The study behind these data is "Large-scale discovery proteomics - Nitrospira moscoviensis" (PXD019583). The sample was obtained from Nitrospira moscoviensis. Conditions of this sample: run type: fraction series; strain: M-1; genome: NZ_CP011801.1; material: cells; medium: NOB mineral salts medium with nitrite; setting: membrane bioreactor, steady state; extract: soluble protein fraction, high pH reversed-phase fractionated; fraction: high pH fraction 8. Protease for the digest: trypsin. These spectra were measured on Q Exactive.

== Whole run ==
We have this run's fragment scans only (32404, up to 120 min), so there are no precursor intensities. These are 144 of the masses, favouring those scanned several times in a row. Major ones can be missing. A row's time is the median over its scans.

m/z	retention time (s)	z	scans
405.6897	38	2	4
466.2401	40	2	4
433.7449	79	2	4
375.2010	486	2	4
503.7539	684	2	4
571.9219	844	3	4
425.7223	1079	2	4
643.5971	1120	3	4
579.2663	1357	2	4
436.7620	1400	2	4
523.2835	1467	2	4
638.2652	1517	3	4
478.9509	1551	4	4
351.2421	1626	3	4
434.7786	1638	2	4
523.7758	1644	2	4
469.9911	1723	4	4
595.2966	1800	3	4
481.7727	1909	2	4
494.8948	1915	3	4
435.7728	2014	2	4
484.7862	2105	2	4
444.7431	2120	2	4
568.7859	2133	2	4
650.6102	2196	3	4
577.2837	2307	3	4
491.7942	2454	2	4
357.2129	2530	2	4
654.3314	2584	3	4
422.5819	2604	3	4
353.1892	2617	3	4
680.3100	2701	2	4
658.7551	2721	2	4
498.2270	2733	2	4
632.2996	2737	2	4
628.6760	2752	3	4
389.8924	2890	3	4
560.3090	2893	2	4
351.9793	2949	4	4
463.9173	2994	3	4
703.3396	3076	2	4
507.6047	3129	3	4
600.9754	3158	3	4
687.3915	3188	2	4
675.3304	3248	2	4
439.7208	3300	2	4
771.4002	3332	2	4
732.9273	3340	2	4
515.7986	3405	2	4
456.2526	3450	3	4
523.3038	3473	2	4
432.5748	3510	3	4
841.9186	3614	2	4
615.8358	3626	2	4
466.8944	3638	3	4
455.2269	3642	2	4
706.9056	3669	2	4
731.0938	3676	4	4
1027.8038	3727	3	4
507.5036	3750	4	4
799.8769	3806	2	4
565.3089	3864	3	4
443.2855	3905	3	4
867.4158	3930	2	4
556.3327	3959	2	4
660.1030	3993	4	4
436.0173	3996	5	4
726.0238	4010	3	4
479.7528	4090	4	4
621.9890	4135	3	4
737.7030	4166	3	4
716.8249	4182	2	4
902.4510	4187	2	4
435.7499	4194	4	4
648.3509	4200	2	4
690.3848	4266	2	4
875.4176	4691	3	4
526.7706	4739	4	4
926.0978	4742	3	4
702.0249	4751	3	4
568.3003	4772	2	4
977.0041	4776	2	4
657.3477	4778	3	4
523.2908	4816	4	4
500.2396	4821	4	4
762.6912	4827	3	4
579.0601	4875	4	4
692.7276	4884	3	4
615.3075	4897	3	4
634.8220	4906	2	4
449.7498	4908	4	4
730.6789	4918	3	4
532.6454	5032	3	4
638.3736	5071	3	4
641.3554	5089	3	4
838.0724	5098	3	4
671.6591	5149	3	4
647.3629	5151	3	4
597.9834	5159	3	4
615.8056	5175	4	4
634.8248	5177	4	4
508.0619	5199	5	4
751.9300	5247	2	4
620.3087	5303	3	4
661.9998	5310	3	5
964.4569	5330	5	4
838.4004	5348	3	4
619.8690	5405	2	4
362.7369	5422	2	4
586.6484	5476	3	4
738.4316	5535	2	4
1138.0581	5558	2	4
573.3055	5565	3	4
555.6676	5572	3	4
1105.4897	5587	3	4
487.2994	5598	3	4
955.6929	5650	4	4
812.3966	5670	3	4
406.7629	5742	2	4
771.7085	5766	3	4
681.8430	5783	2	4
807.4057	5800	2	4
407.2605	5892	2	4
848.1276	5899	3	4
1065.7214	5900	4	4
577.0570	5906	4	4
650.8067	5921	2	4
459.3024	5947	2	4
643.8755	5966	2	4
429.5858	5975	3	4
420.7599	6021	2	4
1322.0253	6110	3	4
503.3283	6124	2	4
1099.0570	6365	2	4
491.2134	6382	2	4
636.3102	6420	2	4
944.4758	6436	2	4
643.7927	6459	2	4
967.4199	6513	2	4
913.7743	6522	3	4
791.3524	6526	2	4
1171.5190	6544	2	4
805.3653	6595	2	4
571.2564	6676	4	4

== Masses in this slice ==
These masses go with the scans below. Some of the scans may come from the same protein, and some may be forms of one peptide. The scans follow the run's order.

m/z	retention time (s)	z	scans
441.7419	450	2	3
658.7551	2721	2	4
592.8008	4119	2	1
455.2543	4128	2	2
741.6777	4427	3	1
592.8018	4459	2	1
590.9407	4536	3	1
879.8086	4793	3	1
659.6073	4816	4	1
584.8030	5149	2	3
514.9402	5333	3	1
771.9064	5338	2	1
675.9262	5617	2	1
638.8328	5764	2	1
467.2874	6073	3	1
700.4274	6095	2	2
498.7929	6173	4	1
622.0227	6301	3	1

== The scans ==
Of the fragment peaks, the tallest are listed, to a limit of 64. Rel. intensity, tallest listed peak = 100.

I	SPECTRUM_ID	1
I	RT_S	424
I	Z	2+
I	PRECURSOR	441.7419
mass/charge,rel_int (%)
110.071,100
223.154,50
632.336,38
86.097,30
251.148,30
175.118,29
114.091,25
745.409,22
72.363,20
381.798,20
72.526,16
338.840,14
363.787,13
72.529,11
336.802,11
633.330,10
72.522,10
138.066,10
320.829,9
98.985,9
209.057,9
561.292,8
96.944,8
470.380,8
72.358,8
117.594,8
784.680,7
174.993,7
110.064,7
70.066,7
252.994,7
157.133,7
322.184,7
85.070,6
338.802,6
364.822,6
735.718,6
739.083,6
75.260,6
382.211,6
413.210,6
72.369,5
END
Putative peptide: HLAVTADR
Est. probability: 0.99
Protein: CBS domain-containing protein (NITMOv2_1283, A0A0K2G9R5)
Explained peaks:
ion	m/z
imm. H	110.071
a2	223.154
y6	632.336
imm. L/I	86.097
b2	251.148
y1	175.118
y7	745.409
y5	561.292
b3	322.184

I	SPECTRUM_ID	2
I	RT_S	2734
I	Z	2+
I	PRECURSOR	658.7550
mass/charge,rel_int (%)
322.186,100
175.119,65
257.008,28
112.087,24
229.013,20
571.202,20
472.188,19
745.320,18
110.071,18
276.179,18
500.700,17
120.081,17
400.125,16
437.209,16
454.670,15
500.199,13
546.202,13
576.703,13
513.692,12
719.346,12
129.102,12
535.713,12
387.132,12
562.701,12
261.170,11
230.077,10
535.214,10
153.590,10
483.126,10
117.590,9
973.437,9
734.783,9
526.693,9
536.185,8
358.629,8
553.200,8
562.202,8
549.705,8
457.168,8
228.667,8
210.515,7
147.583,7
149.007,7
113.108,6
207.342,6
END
Putative peptide: no confident match

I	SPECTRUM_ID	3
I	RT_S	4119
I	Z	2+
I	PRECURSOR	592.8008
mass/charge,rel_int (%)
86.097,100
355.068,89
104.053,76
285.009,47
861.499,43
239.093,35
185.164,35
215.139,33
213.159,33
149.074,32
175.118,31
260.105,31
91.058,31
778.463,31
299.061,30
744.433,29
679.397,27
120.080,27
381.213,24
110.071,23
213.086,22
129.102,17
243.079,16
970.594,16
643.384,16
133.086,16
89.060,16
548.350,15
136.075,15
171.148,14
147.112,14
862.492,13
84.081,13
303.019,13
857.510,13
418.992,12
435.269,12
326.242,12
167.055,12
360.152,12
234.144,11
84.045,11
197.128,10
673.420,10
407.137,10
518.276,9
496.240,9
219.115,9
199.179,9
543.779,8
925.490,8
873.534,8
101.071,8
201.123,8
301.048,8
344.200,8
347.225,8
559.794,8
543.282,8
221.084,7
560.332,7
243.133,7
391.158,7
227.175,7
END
Putative peptide: MQM[+15.9949]VMLIFR
Est. probability: 0.99
Protein: Nitrogen regulatory protein P-II (NITMOv2_3722, A0A0K2GGY9)
Explained peaks:
ion	m/z
imm. L/I	86.097
imm. M	104.053
y7-CH4SO	861.499
y1	175.118
b2	260.105
y6	778.463
y5	679.397
imm. F	120.080
b2-NH3	243.079
y4	548.350
y3	435.269
imm. Q-NH3	84.045
b3	407.137
y7	925.490
imm. Q	101.071
int(VML)	344.200
Probable second peptide in the scan: LVILTGQGLLR/2 at m/z 591.88, with b2 213.159, b3 326.242, y6 643.384, y7 744.433, y8 857.510, y9 970.594

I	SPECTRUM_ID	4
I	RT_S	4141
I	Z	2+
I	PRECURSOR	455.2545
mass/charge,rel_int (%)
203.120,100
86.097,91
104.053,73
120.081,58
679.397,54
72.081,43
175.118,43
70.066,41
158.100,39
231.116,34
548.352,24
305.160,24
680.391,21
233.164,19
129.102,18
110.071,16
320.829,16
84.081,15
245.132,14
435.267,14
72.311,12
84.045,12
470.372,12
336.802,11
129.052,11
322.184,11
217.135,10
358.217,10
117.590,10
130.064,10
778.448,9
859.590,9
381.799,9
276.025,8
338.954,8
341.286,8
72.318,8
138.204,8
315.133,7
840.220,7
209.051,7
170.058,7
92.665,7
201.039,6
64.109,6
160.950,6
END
Against scan 3, the neutral mass is about 275.09 Da lighter. Recurring here: that scan's y1, y3, y4, y5 and y6.
Putative peptide: MVMLIFR
Est. probability: 0.98
Protein: Nitrogen regulatory protein P-II (NITMOv2_3722, A0A0K2GGY9)
Explained peaks:
ion	m/z
a2	203.120
imm. L/I	86.097
imm. M	104.053
imm. F	120.081
y5	679.397
imm. V	72.081
y1	175.118
b2	231.116
y4	548.352
y2-NH3	305.160
int(ML)	245.132
y3	435.267
y2	322.184
int(ML-CO)	217.135
y6	778.448

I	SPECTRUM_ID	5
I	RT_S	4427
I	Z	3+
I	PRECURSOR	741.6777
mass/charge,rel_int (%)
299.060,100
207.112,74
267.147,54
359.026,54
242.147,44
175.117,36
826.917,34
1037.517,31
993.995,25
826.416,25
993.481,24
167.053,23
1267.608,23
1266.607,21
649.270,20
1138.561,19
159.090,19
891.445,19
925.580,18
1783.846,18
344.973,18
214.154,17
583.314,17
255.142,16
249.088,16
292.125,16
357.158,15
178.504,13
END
Putative peptide: not identified

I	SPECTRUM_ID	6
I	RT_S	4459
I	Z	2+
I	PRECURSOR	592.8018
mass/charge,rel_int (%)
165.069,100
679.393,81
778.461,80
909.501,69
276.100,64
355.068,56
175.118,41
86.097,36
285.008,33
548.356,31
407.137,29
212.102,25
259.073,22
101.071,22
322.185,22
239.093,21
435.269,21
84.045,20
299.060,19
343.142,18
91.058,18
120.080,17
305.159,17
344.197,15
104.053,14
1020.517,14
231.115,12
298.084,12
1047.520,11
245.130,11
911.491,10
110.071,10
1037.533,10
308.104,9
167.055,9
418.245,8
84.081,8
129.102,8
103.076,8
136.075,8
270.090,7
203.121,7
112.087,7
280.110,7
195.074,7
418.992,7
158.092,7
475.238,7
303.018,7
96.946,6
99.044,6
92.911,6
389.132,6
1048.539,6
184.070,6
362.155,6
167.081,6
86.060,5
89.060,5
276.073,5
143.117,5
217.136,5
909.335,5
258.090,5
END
Same precursor as scan 3, but 6 min later. A modification may sit on another residue here, which would move the fragments between the two sites. Recurring here: scan 3's b3, y1, y3, y4, y5 and y6.
Putative peptide: M[+15.9949]QMVMLIFR
Est. probability: 0.99
Protein: Nitrogen regulatory protein P-II (NITMOv2_3722, A0A0K2GGY9)
Explained peaks:
ion	m/z
y5	679.393
y6	778.461
y7	909.501
b2	276.100
y1	175.118
imm. L/I	86.097
y4	548.356
b3	407.137
b2-CH4SO	212.102
b2-NH3	259.073
imm. Q	101.071
y2	322.185
y3	435.269
imm. Q-NH3	84.045
b3-CH4SO	343.142
imm. F	120.080
y2-NH3	305.159
int(VML)	344.197
imm. M	104.053
int(MV)	231.115
int(ML)	245.130
y3-NH3	418.245
int(MV-CO)	203.121
imm. R-NH3	112.087
y1-NH3	158.092
int(MVML)	475.238
b3-H2O	389.132
int(MVM)	362.155
int(ML-CO)	217.136
b2-H2O	258.090

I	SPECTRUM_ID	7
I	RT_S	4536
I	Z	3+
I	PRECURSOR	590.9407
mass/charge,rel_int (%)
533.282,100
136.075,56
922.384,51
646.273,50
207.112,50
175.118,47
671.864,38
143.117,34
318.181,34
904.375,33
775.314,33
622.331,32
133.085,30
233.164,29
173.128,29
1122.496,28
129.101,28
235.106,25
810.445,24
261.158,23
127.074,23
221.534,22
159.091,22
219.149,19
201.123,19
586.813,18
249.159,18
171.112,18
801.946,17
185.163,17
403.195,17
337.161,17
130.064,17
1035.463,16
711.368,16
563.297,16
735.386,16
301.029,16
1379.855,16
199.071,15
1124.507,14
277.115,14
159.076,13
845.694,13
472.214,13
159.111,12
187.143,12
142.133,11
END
Putative peptide: ESVSFVSLFESSC[+57.0215]HR
Est. probability: 0.99
Protein: Segregation and condensation protein A (scpA, A0A0K2GAZ7)
Explained peaks:
ion	m/z
y7	922.384
y5	646.273
y1	175.118
y7-H2O	904.375
y6	775.314
y9	1122.496
y8	1035.463
b2-H2O	199.071
y3	472.214

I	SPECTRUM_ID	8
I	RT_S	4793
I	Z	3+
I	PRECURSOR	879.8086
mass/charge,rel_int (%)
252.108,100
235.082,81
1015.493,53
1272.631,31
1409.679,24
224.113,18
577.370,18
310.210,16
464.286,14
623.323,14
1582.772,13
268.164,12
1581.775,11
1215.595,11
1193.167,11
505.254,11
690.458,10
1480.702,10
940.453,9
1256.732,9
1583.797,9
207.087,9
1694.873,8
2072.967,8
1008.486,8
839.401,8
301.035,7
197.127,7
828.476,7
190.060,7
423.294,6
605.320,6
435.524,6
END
Putative peptide: NHPGLPVIILTAHGSIPNAVEAMQR with an M+2 precursor
Est. probability: 0.90
Protein: Putative DNA-binding response regulator in two-component system (yfhA, A0A0K2GCF9)
Explained peaks:
ion	m/z
b2	252.108
b2-NH3	235.082
y9	1015.493
y12	1272.631
y13	1409.679
a2	224.113
int(PGLPVI)	577.370
int(LPV)	310.210
int(PGLPV)	464.286
y15 iso1	1582.772
int(PGL)	268.164
y15	1581.775
y4	505.254
y16	1694.873
int(PV)	197.127
b8	828.476
int(LPVI)	423.294

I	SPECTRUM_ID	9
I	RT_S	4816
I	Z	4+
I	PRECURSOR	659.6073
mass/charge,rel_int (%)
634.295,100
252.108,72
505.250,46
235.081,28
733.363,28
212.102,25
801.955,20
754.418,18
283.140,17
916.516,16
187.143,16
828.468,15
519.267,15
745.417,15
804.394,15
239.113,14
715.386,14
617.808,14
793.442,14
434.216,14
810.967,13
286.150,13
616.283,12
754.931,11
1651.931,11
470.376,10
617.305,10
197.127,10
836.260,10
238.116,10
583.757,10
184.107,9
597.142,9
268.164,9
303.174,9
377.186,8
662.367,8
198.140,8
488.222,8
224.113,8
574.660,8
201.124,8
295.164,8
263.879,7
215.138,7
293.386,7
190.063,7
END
Putative peptide: NHPGLPVIILTAHGSIPNAVEAMQR
Est. probability: 0.99
Protein: Putative DNA-binding response regulator in two-component system (yfhA, A0A0K2GCF9)
Explained peaks:
ion	m/z
y5	634.295
b2	252.108
y4	505.250
b2-NH3	235.081
y6	733.363
int(PN)	212.102
b16-H2O++	801.955
b15++	754.418
int(PNA)	283.140
b18++	916.516
int(LT-CO)	187.143
b8	828.468
b5	519.267
b15-H2O++	745.417
y7	804.394
b7	715.386
y3	434.216
b16++	810.967
y2-NH3	286.150
y5-H2O	616.283
int(PV)	197.127
int(PN-CO)	184.107
int(PGL)	268.164
y2	303.174
y4-NH3	488.222
a2	224.113
int(SI)	201.124
int(LT)	215.138

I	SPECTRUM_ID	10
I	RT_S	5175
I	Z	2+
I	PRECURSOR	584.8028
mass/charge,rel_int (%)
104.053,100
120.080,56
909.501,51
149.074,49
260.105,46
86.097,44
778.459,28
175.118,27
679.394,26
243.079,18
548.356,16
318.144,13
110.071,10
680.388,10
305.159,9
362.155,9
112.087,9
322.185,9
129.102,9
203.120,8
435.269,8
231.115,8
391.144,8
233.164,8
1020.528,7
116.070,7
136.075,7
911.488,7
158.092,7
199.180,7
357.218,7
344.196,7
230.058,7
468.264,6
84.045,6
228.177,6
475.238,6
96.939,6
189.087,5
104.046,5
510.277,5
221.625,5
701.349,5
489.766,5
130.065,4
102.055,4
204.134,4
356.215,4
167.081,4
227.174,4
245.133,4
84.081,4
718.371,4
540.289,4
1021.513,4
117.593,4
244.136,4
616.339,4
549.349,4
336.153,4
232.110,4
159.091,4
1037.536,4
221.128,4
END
Relative to scan 3, this peptide measures about 16.00 Da lighter. Shared peaks include that scan's b2, y1, y3, y4, y5 and y6. Moved by the same mass: scan 3's b3 to 391.144, y7 to 909.501.
Putative peptide: MQMVMLIFR
Est. probability: 0.99
Protein: Nitrogen regulatory protein P-II (NITMOv2_3722, A0A0K2GGY9)
Explained peaks:
ion	m/z
imm. M	104.053
imm. F	120.080
y7	909.501
b2	260.105
imm. L/I	86.097
y6	778.459
y1	175.118
y5	679.394
b2-NH3	243.079
y4	548.356
y2-NH3	305.159
int(MVM)	362.155
imm. R-NH3	112.087
y2	322.185
int(MV-CO)	203.120
y3	435.269
int(MV)	231.115
b3	391.144
y8-NH3	1020.528
y1-NH3	158.092
int(LI-CO)	199.180
int(VML)	344.196
imm. Q-NH3	84.045
int(MVML)	475.238
int(LI)	227.174
int(ML)	245.133
a2	232.110

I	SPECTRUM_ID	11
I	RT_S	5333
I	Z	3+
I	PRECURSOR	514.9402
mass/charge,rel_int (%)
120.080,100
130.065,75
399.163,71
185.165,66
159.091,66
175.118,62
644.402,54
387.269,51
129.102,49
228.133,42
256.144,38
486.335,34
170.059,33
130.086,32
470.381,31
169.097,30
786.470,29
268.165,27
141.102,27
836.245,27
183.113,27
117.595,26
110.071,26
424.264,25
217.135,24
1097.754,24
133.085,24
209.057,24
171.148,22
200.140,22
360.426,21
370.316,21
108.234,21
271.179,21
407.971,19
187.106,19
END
Putative peptide: LNPWDMAAGTVLVR
Est. probability: 0.90
Protein: Inositol-1-monophosphatase (NITMOv2_0041, A0A0K2G6C9)
Explained peaks:
ion	m/z
int(PWD)	399.163
imm. W	159.091
y1	175.118
y6	644.402
y3	387.269
b2	228.133
y4	486.335
y8	786.470
a2	200.140

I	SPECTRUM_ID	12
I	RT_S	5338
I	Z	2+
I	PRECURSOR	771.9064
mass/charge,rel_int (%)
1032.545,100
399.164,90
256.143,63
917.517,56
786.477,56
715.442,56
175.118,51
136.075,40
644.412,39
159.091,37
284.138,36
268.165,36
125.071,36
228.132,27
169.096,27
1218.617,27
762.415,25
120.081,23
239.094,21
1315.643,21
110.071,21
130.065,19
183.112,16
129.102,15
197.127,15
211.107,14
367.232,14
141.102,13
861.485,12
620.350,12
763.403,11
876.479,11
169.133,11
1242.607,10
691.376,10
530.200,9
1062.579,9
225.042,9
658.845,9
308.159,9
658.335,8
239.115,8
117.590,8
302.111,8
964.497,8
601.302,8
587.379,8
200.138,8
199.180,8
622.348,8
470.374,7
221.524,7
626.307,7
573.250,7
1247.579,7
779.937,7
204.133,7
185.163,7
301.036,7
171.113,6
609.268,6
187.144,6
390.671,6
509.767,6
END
The same neutral mass as scan 11, at another charge and at about the same time. Shared peaks include scan 11's b2, y1, y6 and y8.
Putative peptide: LNPWDMAAGTVLVR
Est. probability: 0.99
Protein: Inositol-1-monophosphatase (NITMOv2_0041, A0A0K2G6C9)
Explained peaks:
ion	m/z
y10	1032.545
int(PWD)	399.164
int(PW-CO)	256.143
y9	917.517
y8	786.477
y7	715.442
y1	175.118
y6	644.412
imm. W	159.091
int(PW)	284.138
b2	228.132
y11	1218.617
b2-NH3	211.107
precursor-NH3++	763.403
int(PWDM)	530.200
b3-NH3	308.159
y12++	658.335
int(WD)	302.111
y11-NH3++	601.302
y5	587.379
a2	200.138
b5-NH3	609.268

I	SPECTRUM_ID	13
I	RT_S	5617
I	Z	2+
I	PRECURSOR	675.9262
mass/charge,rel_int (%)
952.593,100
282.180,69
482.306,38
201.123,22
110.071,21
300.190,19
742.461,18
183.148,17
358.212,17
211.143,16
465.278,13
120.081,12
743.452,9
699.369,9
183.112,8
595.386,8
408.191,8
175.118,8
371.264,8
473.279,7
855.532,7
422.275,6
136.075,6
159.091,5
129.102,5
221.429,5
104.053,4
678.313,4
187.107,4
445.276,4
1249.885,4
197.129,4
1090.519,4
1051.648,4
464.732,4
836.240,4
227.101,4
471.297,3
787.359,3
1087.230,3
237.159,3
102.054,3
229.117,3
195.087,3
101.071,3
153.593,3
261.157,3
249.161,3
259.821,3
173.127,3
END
Putative peptide: ISVVPLFIPPLR
Est. probability: 0.99
Protein: Putative DNA-binding response regulator in two-component system (yfhA, A0A0K2GCF9)
Explained peaks:
ion	m/z
y8	952.593
b3-H2O	282.180
y4	482.306
b2	201.123
b3	300.190
y6	742.461
int(PL-CO)	183.148
int(PLF)	358.212
int(PL)	211.143
y4-NH3	465.278
imm. F	120.081
b2-H2O	183.112
y5	595.386
y1	175.118
int(SV)	187.107
int(VP)	197.129
int(PLFI)	471.297
int(LF)	261.157
a2	173.127

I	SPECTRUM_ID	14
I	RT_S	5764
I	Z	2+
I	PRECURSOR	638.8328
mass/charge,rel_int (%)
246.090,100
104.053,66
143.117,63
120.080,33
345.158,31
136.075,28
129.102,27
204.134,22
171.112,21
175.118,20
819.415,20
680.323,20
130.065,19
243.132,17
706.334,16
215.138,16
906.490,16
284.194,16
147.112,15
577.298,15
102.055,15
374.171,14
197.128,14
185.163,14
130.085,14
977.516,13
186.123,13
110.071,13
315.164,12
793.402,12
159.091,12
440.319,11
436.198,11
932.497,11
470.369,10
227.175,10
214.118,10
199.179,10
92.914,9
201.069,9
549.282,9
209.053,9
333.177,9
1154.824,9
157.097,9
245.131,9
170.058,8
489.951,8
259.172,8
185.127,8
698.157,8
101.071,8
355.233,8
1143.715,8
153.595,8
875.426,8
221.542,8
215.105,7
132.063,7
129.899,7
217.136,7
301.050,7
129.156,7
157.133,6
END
Putative peptide: MNVILEMLEGK
Est. probability: 0.99
Protein: Segregation and condensation protein A (scpA, A0A0K2GAZ7)
Explained peaks:
ion	m/z
b2	246.090
imm. M	104.053
b3	345.158
y1-H2O	129.102
y2	204.134
y7	819.415
y6	706.334
y1	147.112
y5	577.298
imm. E	102.055
int(LEM)	374.171
y1-NH3	130.085
y2-H2O	186.123
y3-H2O	315.164
y8	932.497
y3	333.177

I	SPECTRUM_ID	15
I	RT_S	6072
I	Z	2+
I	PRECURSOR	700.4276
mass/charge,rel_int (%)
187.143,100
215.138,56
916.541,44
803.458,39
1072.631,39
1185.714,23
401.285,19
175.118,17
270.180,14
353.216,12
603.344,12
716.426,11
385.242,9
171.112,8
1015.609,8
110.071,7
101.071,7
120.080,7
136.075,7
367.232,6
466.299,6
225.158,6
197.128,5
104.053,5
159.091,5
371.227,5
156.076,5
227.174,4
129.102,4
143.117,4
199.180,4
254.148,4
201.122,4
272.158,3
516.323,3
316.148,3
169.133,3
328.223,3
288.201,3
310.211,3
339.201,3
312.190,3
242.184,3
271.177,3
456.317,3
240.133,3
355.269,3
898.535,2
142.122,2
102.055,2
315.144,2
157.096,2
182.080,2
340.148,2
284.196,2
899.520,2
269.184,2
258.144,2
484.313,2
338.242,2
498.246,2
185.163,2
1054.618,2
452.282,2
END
Putative peptide: TIIGVLSISDLLR
Est. probability: 0.99
Protein: CBS domain-containing protein (NITMOv2_1283, A0A0K2G9R5)
Explained peaks:
ion	m/z
a2	187.143
b2	215.138
y8	916.541
y7	803.458
y10	1072.631
y11	1185.714
y3	401.285
y1	175.118
int(IGV)	270.180
y5	603.344
y6	716.426
b4	385.242
int(IG)	171.112
y9	1015.609
b4-H2O	367.232
b5-H2O	466.299
b2-H2O	197.128
int(II)	227.174
int(GV-CO)	129.102
int(IG-CO)	143.117
int(II-CO)	199.180
int(LS)	201.122
int(ISD)	316.148
b3	328.223
y2	288.201
b3-H2O	310.211
y2-NH3	271.177
a5	456.317
y8-H2O	898.535
int(GV)	157.096
int(IIG)	284.196
y8-NH3	899.520
b5	484.313
y10-H2O	1054.618

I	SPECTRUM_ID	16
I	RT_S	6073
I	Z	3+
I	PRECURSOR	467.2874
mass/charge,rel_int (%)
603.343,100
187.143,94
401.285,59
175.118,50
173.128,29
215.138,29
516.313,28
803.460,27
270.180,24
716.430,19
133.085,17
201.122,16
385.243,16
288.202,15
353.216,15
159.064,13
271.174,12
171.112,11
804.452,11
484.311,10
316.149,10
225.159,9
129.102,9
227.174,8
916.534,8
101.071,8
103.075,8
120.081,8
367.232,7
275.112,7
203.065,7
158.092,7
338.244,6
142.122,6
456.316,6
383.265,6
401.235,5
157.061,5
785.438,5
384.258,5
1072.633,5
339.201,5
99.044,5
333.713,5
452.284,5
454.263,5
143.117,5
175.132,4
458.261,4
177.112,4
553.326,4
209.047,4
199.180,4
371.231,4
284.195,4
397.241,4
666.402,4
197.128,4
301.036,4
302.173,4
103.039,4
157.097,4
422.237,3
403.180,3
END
The same neutral mass as scan 15, at another charge and at about the same time. Recurring here: that scan's y1, y2, y3, y5, y6, y7, y8 and y10.
Putative peptide: TIIGVLSISDLLR
Est. probability: 0.99
Protein: CBS domain-containing protein (NITMOv2_1283, A0A0K2G9R5)
Explained peaks:
ion	m/z
y5	603.343
a2	187.143
y3	401.285
y1	175.118
int(LS-CO)	173.128
b2	215.138
y4	516.313
y7	803.460
int(IGV)	270.180
y6	716.430
int(LS)	201.122
b4	385.243
y2	288.202
y2-NH3	271.174
int(IG)	171.112
b5	484.311
int(ISD)	316.149
int(GV-CO)	129.102
int(II)	227.174
y8	916.534
b4-H2O	367.232
int(SD)	203.065
y1-NH3	158.092
a5	456.316
int(IIGV)	383.265
int(LSIS)	401.235
y7-H2O	785.438
y3-NH3	384.258
y10	1072.633
int(IG-CO)	143.117
int(II-CO)	199.180
int(IIG)	284.195
b2-H2O	197.128
y5++	302.173
int(GV)	157.097
int(SISD)	403.180

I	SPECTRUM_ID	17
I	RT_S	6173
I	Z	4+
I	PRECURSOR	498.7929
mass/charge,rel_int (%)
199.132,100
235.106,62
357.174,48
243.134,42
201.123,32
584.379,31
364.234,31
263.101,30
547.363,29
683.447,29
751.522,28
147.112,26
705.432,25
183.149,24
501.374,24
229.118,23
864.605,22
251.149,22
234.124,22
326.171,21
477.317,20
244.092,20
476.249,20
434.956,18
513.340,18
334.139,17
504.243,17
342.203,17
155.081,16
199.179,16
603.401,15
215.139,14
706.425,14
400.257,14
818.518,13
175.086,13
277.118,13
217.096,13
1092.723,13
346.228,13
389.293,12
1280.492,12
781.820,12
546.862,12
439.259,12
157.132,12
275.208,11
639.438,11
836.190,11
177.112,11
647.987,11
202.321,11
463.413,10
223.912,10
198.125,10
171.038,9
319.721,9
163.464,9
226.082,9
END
Putative peptide: IENFEGPLDLLLHLIKK
Est. probability: 0.99
Protein: Segregation and condensation protein A (scpA, A0A0K2GAZ7)
Explained peaks:
ion	m/z
b3	357.174
b2	243.134
int(LLH)	364.234
y6	751.522
y1	147.112
y4	501.374
y7	864.605
int(PLD)	326.171
int(LLLH)	477.317
a4	476.249
y11+++	434.956
int(FEG)	334.139
b4	504.243
int(LDL)	342.203
y10++	603.401
a2	215.139
y9	1092.723
y9++	546.862
y2	275.208
y5++	319.721

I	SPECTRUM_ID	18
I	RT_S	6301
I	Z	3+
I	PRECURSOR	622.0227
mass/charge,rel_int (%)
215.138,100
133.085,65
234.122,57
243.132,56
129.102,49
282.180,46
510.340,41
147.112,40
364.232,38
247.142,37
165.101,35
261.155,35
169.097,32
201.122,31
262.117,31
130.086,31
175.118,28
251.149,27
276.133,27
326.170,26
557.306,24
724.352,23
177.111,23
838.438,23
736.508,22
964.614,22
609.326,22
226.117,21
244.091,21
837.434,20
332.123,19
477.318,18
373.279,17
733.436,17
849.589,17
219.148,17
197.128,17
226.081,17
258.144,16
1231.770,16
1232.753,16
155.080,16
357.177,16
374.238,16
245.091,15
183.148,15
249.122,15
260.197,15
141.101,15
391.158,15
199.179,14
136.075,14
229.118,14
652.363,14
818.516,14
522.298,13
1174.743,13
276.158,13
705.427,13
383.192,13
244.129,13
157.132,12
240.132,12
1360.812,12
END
Compared with scan 17, this peptide measures about 128.10 Da lighter. Recurring here: that scan's b2, b3 and y1. Shifted by that mass: scan 17's y4 to 373.279 (y3 here), y7 to 736.508 (y6 here), y9 to 964.614 (y8 here).
Putative peptide: IENFEGPLDLLLHLIK
Est. probability: 0.99
Protein: Segregation and condensation protein A (scpA, A0A0K2GAZ7)
Explained peaks:
ion	m/z
a2	215.138
b2	243.132
y1-H2O	129.102
y4	510.340
y1	147.112
int(LLH)	364.232
y1-NH3	130.086
int(PLD)	326.170
y6	736.508
y8	964.614
int(LLLH)	477.318
y3	373.279
y7	849.589
y11	1231.770
b3	357.177
y2	260.197
int(ENF)	391.158
y10	1174.743
int(GPLD)	383.192
y12	1360.812

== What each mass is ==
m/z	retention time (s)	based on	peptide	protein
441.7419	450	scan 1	HLAVTADR	CBS domain-containing protein (A0A0K2G9R5)
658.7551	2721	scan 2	unknown	-
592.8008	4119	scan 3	MQM[+15.9949]VMLIFR	Nitrogen regulatory protein P-II (A0A0K2GGY9)
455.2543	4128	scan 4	MVMLIFR	Nitrogen regulatory protein P-II (A0A0K2GGY9)
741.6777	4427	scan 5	unknown	-
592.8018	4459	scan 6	M[+15.9949]QMVMLIFR	Nitrogen regulatory protein P-II (A0A0K2GGY9)
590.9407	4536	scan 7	ESVSFVSLFESSC[+57.0215]HR	scpA
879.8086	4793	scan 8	NHPGLPVIILTAHGSIPNAVEAMQR with an M+2 precursor	yfhA
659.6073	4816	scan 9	NHPGLPVIILTAHGSIPNAVEAMQR	yfhA
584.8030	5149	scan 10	MQMVMLIFR	Nitrogen regulatory protein P-II (A0A0K2GGY9)
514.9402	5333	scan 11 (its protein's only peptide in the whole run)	LNPWDMAAGTVLVR	Inositol-1-monophosphatase (A0A0K2G6C9) (rests on one peptide)
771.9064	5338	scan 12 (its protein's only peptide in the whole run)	LNPWDMAAGTVLVR	Inositol-1-monophosphatase (A0A0K2G6C9) (rests on one peptide)
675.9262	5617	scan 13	ISVVPLFIPPLR	yfhA
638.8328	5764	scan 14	MNVILEMLEGK	scpA
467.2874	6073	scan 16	TIIGVLSISDLLR	CBS domain-containing protein (A0A0K2G9R5)
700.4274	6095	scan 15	TIIGVLSISDLLR	CBS domain-containing protein (A0A0K2G9R5)
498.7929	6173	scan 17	IENFEGPLDLLLHLIKK	scpA
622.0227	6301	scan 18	IENFEGPLDLLLHLIK	scpA

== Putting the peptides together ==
- Scans 1, 15 and 16: 2 peptides of CBS domain-containing protein (NITMOv2_1283, A0A0K2G9R5). These scans cover residues 257-277 of its 283 residues.
- Scans 3, 4, 6 and 10: 2 peptides of Nitrogen regulatory protein P-II (NITMOv2_3722, A0A0K2GGY9). These scans cover residues 1-9 of its 101 residues.
- Scans 7, 14, 17 and 18: 4 peptides of Segregation and condensation protein A (scpA, A0A0K2GAZ7). These scans cover residues 19-35 and 188-213 of its 268 residues.
- Scans 8, 9 and 13: 2 peptides of Putative DNA-binding response regulator in two-component system (yfhA, A0A0K2GCF9). These scans cover residues 72-96 and 305-316 of its 474 residues.